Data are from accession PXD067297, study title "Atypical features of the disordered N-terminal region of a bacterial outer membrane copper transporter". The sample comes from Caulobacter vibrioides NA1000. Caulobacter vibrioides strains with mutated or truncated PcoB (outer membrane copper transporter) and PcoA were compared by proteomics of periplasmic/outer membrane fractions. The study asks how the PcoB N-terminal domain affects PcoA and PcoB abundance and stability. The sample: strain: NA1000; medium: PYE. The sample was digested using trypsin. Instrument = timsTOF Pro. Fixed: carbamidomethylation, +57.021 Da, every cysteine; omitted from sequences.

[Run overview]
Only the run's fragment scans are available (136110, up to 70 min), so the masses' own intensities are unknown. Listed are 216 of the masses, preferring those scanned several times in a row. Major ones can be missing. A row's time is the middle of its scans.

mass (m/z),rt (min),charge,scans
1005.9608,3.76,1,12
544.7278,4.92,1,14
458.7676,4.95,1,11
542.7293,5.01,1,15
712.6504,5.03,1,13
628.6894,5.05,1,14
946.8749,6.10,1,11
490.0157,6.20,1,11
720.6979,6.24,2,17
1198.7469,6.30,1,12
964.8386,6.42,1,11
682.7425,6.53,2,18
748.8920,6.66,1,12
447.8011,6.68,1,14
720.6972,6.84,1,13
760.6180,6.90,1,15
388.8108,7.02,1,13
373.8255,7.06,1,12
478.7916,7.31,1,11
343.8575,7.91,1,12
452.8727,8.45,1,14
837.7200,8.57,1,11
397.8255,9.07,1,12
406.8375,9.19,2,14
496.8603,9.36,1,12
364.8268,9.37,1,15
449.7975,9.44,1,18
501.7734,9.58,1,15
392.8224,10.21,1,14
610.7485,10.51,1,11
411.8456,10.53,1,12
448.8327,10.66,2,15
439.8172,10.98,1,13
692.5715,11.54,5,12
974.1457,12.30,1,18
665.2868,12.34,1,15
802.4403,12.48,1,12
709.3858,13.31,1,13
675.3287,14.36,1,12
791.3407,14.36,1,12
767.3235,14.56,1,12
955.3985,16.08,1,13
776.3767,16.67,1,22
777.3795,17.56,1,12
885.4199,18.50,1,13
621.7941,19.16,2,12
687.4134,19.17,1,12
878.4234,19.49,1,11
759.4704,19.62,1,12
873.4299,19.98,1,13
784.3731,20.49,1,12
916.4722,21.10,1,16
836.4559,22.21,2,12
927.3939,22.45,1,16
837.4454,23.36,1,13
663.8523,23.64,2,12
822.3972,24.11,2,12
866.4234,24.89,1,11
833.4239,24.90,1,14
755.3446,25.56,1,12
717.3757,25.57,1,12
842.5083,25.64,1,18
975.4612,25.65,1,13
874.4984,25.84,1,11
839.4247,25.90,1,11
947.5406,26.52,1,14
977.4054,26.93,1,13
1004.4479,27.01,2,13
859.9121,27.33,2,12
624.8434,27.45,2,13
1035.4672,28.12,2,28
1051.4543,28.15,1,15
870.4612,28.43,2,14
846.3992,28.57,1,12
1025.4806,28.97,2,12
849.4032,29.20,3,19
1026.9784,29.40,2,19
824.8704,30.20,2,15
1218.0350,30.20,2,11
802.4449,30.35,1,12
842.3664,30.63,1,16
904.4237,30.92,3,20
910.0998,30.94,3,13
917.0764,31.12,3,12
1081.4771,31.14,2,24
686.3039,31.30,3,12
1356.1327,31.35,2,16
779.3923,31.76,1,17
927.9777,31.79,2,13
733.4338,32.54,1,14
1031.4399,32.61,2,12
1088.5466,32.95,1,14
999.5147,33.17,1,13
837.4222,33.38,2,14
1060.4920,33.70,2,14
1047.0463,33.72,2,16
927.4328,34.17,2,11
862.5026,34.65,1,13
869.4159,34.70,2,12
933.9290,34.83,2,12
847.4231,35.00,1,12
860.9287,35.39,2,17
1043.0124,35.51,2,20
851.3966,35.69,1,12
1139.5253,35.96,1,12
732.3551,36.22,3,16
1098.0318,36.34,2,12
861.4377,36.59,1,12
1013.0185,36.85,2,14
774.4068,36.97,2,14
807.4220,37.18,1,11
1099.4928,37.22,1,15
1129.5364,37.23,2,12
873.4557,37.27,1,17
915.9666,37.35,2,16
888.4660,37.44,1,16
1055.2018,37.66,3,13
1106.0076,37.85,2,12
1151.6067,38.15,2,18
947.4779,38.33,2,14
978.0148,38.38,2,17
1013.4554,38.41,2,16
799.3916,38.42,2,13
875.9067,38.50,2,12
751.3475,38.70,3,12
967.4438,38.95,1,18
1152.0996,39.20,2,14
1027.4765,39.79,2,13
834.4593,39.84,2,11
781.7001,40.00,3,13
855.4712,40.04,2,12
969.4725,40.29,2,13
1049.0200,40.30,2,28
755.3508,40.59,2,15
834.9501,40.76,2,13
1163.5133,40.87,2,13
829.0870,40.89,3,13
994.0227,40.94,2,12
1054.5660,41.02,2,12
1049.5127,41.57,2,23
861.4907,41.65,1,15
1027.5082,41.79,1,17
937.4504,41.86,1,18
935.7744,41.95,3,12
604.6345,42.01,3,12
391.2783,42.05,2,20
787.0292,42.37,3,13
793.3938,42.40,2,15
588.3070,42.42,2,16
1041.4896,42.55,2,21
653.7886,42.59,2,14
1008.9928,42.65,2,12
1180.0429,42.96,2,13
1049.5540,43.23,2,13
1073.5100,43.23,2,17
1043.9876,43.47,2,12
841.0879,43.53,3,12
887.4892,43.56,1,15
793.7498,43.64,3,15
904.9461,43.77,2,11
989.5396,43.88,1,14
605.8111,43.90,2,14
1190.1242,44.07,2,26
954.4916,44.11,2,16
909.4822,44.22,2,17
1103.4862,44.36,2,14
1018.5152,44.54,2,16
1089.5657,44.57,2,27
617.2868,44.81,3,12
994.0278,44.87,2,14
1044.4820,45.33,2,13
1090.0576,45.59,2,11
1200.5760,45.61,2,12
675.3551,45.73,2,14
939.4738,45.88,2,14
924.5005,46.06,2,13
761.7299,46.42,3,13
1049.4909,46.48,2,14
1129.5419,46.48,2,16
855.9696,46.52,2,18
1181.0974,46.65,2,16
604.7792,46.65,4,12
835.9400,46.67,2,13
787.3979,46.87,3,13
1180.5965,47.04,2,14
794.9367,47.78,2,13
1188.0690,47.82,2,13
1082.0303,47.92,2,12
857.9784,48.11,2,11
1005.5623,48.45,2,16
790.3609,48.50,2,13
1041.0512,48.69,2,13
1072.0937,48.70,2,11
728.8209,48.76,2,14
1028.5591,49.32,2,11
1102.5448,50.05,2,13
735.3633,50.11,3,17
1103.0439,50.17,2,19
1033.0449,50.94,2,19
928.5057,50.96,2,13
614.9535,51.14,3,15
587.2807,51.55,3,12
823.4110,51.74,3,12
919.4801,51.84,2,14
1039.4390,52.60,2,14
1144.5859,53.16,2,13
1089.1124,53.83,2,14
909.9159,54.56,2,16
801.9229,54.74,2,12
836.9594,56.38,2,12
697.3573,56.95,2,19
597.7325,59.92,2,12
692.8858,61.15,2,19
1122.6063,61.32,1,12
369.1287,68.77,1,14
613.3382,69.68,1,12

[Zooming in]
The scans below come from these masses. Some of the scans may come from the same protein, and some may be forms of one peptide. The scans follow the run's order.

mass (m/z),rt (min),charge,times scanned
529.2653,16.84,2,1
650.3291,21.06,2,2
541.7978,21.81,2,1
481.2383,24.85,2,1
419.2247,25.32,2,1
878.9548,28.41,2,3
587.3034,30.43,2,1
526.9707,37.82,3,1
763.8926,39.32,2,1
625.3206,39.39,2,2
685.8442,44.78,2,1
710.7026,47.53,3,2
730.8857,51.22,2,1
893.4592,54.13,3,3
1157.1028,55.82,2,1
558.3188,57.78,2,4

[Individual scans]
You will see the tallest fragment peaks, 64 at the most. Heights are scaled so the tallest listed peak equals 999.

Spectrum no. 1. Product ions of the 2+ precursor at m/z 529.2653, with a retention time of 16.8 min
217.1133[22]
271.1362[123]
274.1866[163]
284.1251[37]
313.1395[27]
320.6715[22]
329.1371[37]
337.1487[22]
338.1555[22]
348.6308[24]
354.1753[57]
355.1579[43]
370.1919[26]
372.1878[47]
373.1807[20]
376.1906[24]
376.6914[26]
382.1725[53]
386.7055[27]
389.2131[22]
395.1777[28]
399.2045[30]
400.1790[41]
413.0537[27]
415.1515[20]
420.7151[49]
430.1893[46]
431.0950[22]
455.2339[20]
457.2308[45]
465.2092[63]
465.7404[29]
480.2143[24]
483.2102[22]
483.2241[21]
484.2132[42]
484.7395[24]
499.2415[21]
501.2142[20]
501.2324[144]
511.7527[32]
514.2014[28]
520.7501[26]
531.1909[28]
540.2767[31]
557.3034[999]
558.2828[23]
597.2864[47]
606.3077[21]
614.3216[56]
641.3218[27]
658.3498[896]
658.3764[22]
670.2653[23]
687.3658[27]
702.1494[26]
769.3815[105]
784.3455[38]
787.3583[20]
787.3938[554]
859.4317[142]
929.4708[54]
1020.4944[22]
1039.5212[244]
Assignment: AGAAETPADVR
Confidence: 99%
Protein: Histidinol dehydrogenase (hisD, Q9A5V1)
Assigned peaks:
274.19  y2
389.21  y3
557.30  y5
658.35  y6
787.39  y7
929.47  y9
271.14  b4
400.18  b5
501.23  b6
784.35  b9
372.19  y3-NH3
540.28  y5-NH3
641.32  y6-NH3
320.67  y6-H2O^2
769.38  y7-H2O
420.72  y8-H2O^2
484.74  y10-H2O^2
382.17  b5-H2O
483.22  b6-H2O
520.75  parent-NH3^2
284.13  internal PAD

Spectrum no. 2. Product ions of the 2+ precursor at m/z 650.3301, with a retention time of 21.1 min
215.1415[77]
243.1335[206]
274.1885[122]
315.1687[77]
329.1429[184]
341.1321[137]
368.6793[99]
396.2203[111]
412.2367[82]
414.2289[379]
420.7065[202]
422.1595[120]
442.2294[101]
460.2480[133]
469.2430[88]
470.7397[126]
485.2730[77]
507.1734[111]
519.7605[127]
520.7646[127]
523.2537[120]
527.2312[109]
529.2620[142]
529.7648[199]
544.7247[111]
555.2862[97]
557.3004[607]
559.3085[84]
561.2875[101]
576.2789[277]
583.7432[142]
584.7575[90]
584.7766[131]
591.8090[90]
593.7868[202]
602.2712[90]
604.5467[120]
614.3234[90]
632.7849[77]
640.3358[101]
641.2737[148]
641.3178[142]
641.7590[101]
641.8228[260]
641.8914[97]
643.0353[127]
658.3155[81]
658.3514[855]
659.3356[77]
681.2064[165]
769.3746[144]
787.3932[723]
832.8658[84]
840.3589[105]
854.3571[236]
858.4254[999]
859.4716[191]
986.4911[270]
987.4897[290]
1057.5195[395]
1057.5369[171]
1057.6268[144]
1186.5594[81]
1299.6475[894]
Compared with scan 1, this peptide measures about 242.13 Da heavier. Shared peaks include that scan's y2, y5, y6 and y7.
Assignment: IEAGAAETPADVR
Confidence: 99%
Protein: Histidinol dehydrogenase (hisD, Q9A5V1)
Assigned peaks:
274.19  y2
460.25  y4
557.30  y5
658.35  y6
787.39  y7
858.43  y8
986.49  y10
1057.52  y11
529.26  y11^2
1186.56  y12
593.79  y12^2
243.13  b2
442.23  b5
640.34  y6-H2O
769.37  y7-H2O
420.71  y8-H2O^2
584.78  y12-H2O^2
215.14  a2
641.32  parent-H2O^2
641.82  parent-NH3^2
1299.65  parent
329.14  internal EAGA
987.49  y10 13C

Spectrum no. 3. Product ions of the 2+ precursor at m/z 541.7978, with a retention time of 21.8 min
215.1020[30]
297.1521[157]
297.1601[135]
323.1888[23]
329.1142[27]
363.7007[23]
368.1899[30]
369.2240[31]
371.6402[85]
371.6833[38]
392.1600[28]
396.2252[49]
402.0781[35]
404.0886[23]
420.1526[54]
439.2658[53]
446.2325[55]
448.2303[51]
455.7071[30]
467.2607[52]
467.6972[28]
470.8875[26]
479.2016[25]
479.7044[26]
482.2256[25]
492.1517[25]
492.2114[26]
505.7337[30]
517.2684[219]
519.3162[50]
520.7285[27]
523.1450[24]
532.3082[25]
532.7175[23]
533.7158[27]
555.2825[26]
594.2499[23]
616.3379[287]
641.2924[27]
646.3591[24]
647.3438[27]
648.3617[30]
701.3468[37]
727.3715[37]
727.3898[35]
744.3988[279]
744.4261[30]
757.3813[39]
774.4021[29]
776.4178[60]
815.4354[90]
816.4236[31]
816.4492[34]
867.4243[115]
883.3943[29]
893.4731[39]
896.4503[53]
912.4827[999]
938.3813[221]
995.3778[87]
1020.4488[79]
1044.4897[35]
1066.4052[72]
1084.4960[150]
Assignment: AVPAQVAGVDR
Confidence: 99%
Protein: Histidinol dehydrogenase (hisD, Q9A5V1)
Assigned peaks:
446.23  y4
517.27  y5
616.34  y6
744.40  y7
815.44  y8
912.48  y9
467.26  b5
727.37  y7-NH3
363.70  y7-H2O^2
448.23  y9-NH3^2
776.42  b9-NH3
439.27  a5
215.10  internal VD
297.15  internal PAQ
396.23  internal VPAQ

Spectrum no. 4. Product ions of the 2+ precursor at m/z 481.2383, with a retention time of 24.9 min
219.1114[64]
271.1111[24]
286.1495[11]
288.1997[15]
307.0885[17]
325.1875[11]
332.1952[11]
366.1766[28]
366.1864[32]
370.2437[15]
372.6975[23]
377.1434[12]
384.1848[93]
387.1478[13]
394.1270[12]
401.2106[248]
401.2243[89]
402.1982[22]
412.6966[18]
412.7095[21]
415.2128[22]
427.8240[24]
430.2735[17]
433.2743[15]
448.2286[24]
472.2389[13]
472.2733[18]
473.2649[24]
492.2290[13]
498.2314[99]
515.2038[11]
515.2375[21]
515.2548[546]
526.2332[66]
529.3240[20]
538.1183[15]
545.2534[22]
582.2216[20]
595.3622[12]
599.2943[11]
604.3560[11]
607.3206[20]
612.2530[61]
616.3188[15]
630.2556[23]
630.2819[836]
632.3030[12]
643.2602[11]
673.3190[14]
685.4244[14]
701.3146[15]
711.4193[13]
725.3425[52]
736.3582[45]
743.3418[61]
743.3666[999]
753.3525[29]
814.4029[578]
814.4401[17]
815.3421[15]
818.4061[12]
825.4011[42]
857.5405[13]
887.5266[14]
Assignment: FALDNPER
Confidence: 99%
Protein: Histidinol dehydrogenase (hisD, Q9A5V1)
Assigned peaks:
401.21  y3
515.25  y4
630.28  y5
743.37  y6
814.40  y7
219.11  b2
332.20  b3
286.15  y2-H2O
384.18  y3-NH3
498.23  y4-NH3
472.24  parent-H2O^2

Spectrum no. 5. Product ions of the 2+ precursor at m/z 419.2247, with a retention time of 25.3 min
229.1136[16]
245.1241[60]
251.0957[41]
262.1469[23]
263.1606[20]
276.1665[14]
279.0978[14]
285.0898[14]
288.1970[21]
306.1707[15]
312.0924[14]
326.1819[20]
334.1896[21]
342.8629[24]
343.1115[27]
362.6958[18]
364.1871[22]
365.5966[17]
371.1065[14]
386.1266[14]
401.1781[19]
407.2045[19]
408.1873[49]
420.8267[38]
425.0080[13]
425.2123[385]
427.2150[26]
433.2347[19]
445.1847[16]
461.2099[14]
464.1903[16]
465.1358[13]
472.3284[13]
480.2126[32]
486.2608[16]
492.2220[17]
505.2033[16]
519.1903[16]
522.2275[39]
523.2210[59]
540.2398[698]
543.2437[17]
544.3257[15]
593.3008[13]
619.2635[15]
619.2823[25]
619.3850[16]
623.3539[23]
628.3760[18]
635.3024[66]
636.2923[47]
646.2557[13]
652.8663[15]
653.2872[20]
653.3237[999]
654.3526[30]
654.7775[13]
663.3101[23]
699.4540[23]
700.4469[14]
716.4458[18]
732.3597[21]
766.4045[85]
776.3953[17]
Assignment: ALLDYSR
Confidence: 99%
Protein: Histidinol dehydrogenase (hisD, Q9A5V1)
Assigned peaks:
262.15  y2
425.21  y3
540.24  y4
653.32  y5
766.40  y6
245.12  y2-NH3
407.20  y3-H2O
408.19  y3-NH3
522.23  y4-H2O
636.29  y5-NH3
279.10  internal DY

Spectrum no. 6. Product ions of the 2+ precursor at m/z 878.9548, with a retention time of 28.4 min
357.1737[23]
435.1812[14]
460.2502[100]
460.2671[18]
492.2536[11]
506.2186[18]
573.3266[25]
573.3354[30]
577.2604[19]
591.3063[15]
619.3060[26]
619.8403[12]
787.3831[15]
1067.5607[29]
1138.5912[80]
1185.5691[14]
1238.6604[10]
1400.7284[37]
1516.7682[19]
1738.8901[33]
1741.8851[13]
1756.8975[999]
Assignment: AIGDYVAGSNHVLPTSR
Confidence: 90%
Protein: Histidinol dehydrogenase (hisD, Q9A5V1)
Assigned peaks:
460.25  y4
573.34  y5
1067.56  y10
1138.59  y11
1400.73  y13
357.17  b4
619.31  b6
1756.90  parent

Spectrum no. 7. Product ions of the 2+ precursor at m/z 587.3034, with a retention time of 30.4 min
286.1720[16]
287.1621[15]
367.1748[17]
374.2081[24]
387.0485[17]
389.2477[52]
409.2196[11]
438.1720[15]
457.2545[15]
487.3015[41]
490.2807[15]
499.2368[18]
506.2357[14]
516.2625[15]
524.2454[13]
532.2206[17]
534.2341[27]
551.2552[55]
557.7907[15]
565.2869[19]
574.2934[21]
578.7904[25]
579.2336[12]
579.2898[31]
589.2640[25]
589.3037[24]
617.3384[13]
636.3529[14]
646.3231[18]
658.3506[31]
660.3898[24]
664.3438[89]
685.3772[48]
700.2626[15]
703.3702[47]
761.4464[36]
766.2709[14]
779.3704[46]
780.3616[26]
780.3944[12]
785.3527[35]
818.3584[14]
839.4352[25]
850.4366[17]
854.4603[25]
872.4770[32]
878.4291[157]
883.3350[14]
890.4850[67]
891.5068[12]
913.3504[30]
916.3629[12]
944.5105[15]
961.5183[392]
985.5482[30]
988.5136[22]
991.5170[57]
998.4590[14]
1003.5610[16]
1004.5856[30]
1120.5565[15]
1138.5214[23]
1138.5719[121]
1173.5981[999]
Assignment: unassigned

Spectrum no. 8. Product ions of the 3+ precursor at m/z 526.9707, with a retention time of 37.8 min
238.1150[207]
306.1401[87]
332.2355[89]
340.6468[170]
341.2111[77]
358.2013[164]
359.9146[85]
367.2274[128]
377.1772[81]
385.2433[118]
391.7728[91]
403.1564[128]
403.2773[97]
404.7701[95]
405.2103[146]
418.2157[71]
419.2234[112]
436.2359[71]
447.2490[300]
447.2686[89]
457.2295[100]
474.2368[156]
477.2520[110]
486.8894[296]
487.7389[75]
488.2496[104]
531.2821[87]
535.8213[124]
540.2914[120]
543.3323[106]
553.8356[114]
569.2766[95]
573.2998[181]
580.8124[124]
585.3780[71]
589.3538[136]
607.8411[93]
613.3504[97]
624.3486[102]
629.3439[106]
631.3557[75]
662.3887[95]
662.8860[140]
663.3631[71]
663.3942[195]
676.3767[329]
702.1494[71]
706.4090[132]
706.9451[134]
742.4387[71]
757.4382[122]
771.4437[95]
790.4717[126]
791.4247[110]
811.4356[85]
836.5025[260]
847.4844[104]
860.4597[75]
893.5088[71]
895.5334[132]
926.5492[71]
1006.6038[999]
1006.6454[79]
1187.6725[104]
Assignment: PASFAVLGPHTVALAK
Confidence: 80%
Protein: Histidinol dehydrogenase (hisD, Q9A5V1), if the peptide is right
Assigned peaks:
836.50  y8
893.51  y9
447.27  y9^2
1006.60  y10
662.39  y13^2
474.24  b5
573.30  b6
385.24  y4-NH3
238.12  b3-H2O
405.21  internal SFAV
662.89  y13^2 13C

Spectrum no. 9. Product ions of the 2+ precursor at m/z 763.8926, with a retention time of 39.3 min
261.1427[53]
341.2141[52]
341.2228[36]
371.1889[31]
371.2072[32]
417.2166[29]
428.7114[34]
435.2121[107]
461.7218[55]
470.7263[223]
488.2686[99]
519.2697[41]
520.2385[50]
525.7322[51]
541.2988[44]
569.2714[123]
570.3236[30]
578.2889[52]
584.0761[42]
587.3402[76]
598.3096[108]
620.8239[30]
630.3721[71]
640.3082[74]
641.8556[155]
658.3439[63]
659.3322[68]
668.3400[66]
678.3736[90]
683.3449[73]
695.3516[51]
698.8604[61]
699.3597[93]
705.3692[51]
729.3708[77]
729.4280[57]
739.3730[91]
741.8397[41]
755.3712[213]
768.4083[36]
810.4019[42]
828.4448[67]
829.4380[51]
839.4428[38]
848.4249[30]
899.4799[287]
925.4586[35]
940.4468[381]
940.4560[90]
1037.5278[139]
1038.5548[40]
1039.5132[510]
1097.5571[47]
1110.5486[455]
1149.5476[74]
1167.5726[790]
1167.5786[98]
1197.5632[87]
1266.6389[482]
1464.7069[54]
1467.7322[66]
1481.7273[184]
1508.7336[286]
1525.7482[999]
Assignment: RGSPADVDAAVAGVLE
Confidence: 99%
Protein: Histidinol dehydrogenase (hisD, Q9A5V1)
Assigned peaks:
261.14  y2
488.27  y5
587.34  y6
683.34  b7
435.21  b9^2
940.45  b10
470.73  b10^2
1039.51  b11
1110.55  b12
1167.57  b13
1266.64  b14
461.72  b10-H2O^2
755.37  parent-NH3^2

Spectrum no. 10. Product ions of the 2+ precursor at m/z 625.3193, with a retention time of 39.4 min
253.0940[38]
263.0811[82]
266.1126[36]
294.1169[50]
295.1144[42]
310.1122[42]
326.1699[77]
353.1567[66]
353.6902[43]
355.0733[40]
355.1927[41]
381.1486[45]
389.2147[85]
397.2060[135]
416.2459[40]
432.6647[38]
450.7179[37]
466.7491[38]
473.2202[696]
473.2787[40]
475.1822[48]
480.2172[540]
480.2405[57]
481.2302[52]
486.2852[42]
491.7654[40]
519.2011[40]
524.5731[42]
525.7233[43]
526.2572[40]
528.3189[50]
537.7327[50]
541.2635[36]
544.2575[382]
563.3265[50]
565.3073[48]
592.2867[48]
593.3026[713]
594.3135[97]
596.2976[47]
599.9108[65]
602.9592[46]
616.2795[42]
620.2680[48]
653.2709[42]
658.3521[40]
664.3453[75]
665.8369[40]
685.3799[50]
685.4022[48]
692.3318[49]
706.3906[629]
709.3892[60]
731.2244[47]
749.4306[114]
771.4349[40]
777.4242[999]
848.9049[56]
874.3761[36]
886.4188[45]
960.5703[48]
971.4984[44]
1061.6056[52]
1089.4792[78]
Assignment: DHGAVIIAPLDE
Confidence: 99%
Protein: Histidinol dehydrogenase (hisD, Q9A5V1)
Assigned peaks:
263.08  y2
473.22  y4
544.26  y5
253.09  b2
310.11  b3
381.15  b4
480.22  b5
593.30  b6
706.39  b7
353.69  b7^2
777.42  b8
389.21  b8^2
526.26  y5-H2O
353.16  a4
565.31  a6
749.43  a8
326.17  internal PLD
397.21  internal APLD

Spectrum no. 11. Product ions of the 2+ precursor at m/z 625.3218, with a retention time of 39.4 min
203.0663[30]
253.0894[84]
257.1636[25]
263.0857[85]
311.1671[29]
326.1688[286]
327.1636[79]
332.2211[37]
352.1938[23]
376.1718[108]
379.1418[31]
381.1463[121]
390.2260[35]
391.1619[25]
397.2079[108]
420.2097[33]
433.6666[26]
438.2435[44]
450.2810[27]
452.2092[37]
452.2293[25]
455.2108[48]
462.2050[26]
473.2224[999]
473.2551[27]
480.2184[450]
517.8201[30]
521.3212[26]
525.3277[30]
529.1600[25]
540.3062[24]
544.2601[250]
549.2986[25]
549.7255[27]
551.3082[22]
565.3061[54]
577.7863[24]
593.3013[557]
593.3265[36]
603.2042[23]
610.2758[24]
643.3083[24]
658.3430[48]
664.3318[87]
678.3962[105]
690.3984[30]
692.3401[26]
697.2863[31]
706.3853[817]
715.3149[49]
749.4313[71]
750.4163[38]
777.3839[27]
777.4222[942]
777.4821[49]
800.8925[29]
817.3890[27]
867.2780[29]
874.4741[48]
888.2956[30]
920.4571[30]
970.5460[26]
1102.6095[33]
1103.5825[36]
Same precursor as scan 10 and at about the same time. Recurring here: that scan's b4, b5, b6, b7, b8, y2, y4 and y5.
Assignment: DHGAVIIAPLDE
Confidence: 99%
Protein: Histidinol dehydrogenase (hisD, Q9A5V1)
Assigned peaks:
263.09  y2
376.17  y3
473.22  y4
544.26  y5
253.09  b2
381.15  b4
480.22  b5
593.30  b6
706.39  b7
777.42  b8
874.47  b9
455.21  y4-H2O
462.21  b5-H2O
565.31  a6
749.43  a8
326.17  internal PLD
397.21  internal APLD

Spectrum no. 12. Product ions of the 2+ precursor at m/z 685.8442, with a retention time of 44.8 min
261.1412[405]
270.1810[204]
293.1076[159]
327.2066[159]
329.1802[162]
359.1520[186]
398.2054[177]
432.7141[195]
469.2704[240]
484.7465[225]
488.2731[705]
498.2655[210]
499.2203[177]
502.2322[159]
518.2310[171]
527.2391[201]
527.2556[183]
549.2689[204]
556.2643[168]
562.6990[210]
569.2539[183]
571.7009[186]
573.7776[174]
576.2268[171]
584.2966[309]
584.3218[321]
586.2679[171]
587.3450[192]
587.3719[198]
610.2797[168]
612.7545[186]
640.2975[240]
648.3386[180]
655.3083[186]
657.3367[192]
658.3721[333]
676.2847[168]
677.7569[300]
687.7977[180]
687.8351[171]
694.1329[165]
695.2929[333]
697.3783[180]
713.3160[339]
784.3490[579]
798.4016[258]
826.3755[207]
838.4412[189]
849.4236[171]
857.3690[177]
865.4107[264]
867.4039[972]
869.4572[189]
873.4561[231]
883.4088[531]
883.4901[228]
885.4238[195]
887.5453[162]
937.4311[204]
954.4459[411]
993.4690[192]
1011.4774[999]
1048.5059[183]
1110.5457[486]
Against scan 9, the neutral mass is about 156.10 Da lighter. Recurring here: scan 9's y2, y5 and y6. Shifted by that mass: that scan's b7 to 527.24 (b6 here), b10 to 784.35 (b9 here), b11 to 883.41 (b10 here), b12 to 954.45 (b11 here), b13 to 1011.48 (b12 here).
Assignment: GSPADVDAAVAGVLE
Confidence: 99%
Protein: Histidinol dehydrogenase (hisD, Q9A5V1)
Assigned peaks:
261.14  y2
488.27  y5
587.35  y6
658.37  y7
527.24  b6
713.32  b8
784.35  b9
883.41  b10
954.45  b11
1011.48  b12
1110.55  b13
695.29  b8-H2O
865.41  b10-H2O
993.47  b12-H2O
270.18  internal GVL
569.25  internal PADVDA

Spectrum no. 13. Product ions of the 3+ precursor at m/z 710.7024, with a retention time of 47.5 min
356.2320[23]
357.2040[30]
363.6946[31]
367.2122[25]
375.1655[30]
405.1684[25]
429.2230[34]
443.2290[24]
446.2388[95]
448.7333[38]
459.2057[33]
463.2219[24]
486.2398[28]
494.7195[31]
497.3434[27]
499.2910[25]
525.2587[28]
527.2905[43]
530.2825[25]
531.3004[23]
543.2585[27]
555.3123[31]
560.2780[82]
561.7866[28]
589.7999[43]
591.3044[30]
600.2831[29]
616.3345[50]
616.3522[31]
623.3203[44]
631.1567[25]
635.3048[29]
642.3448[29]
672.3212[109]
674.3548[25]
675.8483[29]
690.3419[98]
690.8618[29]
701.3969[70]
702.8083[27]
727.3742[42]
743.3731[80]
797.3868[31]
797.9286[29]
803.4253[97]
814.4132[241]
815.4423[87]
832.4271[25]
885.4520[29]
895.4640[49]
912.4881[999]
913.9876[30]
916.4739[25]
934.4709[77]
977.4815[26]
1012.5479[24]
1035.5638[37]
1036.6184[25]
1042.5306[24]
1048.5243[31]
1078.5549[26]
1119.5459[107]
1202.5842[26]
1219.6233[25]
Compared with scan 3, this peptide measures about 1047.50 Da heavier. Shared peaks include that scan's y4, y6, y8 and y9.
Assignment: AAYPSTVLMNAVPAQVAGVDR
Confidence: 90%
Protein: Histidinol dehydrogenase (hisD, Q9A5V1)
Assigned peaks:
446.24  y4
616.33  y6
815.44  y8
912.49  y9
690.34  b7
803.43  b8
934.47  b9
1048.52  b10
1119.55  b11
727.37  y7-NH3
363.69  y7-H2O^2
895.46  y9-NH3
916.47  b9-H2O

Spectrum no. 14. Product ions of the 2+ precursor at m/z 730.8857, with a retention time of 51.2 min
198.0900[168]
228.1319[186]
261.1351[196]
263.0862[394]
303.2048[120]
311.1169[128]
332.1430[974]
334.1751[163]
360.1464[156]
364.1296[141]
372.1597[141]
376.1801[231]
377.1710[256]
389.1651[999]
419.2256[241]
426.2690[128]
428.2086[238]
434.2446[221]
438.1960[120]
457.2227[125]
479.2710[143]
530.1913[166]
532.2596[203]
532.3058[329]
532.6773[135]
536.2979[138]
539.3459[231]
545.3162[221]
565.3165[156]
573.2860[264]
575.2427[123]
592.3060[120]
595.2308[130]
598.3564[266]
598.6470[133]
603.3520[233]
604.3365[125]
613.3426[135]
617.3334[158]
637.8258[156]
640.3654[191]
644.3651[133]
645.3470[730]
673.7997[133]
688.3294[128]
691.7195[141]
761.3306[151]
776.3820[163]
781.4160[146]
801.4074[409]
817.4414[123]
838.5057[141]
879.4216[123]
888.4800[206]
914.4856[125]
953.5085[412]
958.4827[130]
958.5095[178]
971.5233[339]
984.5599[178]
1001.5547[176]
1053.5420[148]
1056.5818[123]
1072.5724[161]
Assignment: LYGVVGIDALAGPSE
Confidence: 99%
Protein: Histidinol dehydrogenase (hisD, Q9A5V1)
Assigned peaks:
332.14  y3
389.17  y4
573.29  y6
334.18  b3
532.31  b5
817.44  b8
888.48  b9
1001.55  b10
419.23  internal YGVV

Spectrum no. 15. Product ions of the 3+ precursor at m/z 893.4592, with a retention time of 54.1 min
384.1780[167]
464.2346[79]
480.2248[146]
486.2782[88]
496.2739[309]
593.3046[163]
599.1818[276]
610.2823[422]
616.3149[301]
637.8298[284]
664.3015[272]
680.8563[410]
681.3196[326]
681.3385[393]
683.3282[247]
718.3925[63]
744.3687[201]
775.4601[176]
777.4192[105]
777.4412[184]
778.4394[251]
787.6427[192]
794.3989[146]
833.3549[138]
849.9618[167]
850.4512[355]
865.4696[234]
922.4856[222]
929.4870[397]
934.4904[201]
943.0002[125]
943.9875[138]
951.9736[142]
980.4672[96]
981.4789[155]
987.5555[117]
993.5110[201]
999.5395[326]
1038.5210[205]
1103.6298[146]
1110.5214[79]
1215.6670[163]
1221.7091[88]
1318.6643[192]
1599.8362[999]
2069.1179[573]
Compared with scan 11, this peptide measures about 1428.73 Da heavier. Shared peaks include that scan's b5, b6 and b8.
Assignment: DHGAVIIAPLDESPALVDAIAPEHVE
Confidence: 90%
Protein: Histidinol dehydrogenase (hisD, Q9A5V1)
Assigned peaks:
610.28  y5
681.32  y6
794.40  y7
980.47  y9
680.86  y13^2
480.22  b5
593.30  b6
777.42  b8
987.56  b10
616.31  b12^2
1318.66  b13
1599.84  b16
849.96  b17^2
943.00  b19^2
999.54  b20^2
2069.12  b21
496.27  internal PALVD

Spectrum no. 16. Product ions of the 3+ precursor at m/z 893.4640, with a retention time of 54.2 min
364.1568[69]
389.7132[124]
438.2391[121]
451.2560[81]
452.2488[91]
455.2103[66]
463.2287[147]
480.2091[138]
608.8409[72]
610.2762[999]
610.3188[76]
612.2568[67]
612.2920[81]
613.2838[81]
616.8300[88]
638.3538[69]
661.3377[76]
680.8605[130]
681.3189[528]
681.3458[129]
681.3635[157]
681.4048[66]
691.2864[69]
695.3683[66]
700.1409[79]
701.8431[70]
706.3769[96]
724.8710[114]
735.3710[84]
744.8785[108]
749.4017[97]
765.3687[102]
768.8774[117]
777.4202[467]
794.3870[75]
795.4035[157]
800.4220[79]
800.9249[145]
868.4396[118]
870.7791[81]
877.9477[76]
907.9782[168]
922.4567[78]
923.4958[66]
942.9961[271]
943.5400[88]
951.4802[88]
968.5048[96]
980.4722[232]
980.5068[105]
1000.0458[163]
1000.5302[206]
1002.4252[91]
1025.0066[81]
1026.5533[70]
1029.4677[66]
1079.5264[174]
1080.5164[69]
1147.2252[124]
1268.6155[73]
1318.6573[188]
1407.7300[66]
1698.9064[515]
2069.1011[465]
Same precursor as scan 15 and at about the same time. Recurring here: that scan's b8, b13, b19^2, b21, y5, y6, y9 and y13^2.
Assignment: DHGAVIIAPLDESPALVDAIAPEHVE
Confidence: 90%
Protein: Histidinol dehydrogenase (hisD, Q9A5V1)
Assigned peaks:
610.28  y5
681.32  y6
980.47  y9
1079.53  y10
680.86  y13^2
951.48  y18^2
706.38  b7
777.42  b8
1318.66  b13
800.42  b16^2
1698.91  b17
943.00  b19^2
2069.10  b21
455.21  internal PLDE
463.23  internal PEHV
681.36  y13^2 13C
800.92  b16^2 13C

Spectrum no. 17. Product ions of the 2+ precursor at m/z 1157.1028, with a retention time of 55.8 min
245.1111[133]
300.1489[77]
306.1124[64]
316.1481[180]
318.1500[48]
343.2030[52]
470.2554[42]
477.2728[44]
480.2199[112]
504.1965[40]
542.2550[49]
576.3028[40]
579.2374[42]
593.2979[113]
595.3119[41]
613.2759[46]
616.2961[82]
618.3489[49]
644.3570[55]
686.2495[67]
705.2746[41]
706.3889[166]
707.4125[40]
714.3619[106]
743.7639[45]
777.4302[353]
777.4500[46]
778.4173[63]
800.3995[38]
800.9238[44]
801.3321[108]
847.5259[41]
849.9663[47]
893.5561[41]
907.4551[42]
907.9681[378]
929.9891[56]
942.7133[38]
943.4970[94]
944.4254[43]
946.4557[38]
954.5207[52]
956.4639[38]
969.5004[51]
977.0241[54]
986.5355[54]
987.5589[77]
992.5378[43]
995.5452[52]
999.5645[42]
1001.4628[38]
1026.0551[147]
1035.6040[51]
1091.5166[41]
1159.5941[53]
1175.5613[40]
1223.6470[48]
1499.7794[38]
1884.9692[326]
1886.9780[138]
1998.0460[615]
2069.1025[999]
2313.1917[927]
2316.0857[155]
Against scan 15, this peptide measures about 365.16 Da lighter. Shared peaks include scan 15's b5, b6, b8, b10, b17^2 and b21. Shifted by that mass: scan 15's y5 to 245.11 (y2 here), y6 to 316.15 (y3 here).
Assignment: DHGAVIIAPLDESPALVDAIAPE
Confidence: 99%
Protein: Histidinol dehydrogenase (hisD, Q9A5V1)
Assigned peaks:
245.11  y2
316.15  y3
714.36  y7
995.55  y10
480.22  b5
593.30  b6
706.39  b7
777.43  b8
987.56  b10
849.97  b17^2
907.46  b18^2
1884.97  b19
1998.05  b20
2069.10  b21
1026.06  b21-H2O^2
2313.19  parent

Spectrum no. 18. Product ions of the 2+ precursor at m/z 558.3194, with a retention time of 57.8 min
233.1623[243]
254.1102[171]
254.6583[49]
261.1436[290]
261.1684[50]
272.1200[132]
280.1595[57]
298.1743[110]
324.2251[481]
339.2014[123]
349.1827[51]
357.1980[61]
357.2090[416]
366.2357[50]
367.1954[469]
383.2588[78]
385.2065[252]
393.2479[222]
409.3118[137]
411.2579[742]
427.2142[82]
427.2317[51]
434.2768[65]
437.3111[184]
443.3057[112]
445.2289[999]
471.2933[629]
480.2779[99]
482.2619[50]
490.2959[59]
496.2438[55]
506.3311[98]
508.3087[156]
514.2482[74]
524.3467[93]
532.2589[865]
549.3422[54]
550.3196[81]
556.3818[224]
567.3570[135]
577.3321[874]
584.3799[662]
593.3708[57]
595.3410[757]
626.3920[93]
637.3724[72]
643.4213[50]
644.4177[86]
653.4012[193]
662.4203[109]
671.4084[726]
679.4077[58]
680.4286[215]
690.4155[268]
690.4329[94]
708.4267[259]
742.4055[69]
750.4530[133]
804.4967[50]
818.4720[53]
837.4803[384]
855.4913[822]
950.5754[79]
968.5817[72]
Assignment: LFPLLSPSIE
Confidence: 99%
Protein: Large ribosomal subunit protein bL19 (rplS, P58167)
Assigned peaks:
261.14  y2
445.23  y4
532.26  y5
471.29  b4
584.38  b5
671.41  b6
855.49  b8
968.58  b9
427.21  y4-H2O
514.25  y5-H2O
653.40  b6-H2O
750.45  b7-H2O
837.48  b8-H2O
950.58  b9-H2O
233.16  a2
556.38  a5
298.17  internal LSP
324.23  internal PLL
385.21  internal LSPS
411.26  internal PLLS
508.31  internal PLLSP
595.34  internal PLLSPS

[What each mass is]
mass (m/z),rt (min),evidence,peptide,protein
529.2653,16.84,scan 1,AGAAETPADVR,hisD
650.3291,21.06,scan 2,IEAGAAETPADVR,hisD
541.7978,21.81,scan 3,AVPAQVAGVDR,hisD
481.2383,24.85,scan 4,FALDNPER,hisD
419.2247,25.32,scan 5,ALLDYSR,hisD
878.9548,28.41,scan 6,AIGDYVAGSNHVLPTSR,hisD
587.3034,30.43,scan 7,unknown,-
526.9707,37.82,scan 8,PASFAVLGPHTVALAK (uncertain),"hisD, if the peptide is right"
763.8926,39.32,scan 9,RGSPADVDAAVAGVLE,hisD
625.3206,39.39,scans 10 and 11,DHGAVIIAPLDE,hisD
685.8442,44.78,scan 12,GSPADVDAAVAGVLE,hisD
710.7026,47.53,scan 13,AAYPSTVLMNAVPAQVAGVDR,hisD
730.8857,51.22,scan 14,LYGVVGIDALAGPSE,hisD
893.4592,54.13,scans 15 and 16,DHGAVIIAPLDESPALVDAIAPEHVE,hisD
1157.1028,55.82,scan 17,DHGAVIIAPLDESPALVDAIAPE,hisD
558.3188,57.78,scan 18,LFPLLSPSIE,rplS

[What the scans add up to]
- Scans 1, 2, 3, 4, 5, 6, 9, 10, 11, 12, 13, 14, 15, 16 and 17: 13 peptides of Histidinol dehydrogenase (hisD, Q9A5V1). These scans cover residues 23-38, 47-53, 72-84, 135-155, 221-235, 301-334 and 354-370 of its 428 residues. Scan 8 may belong here too.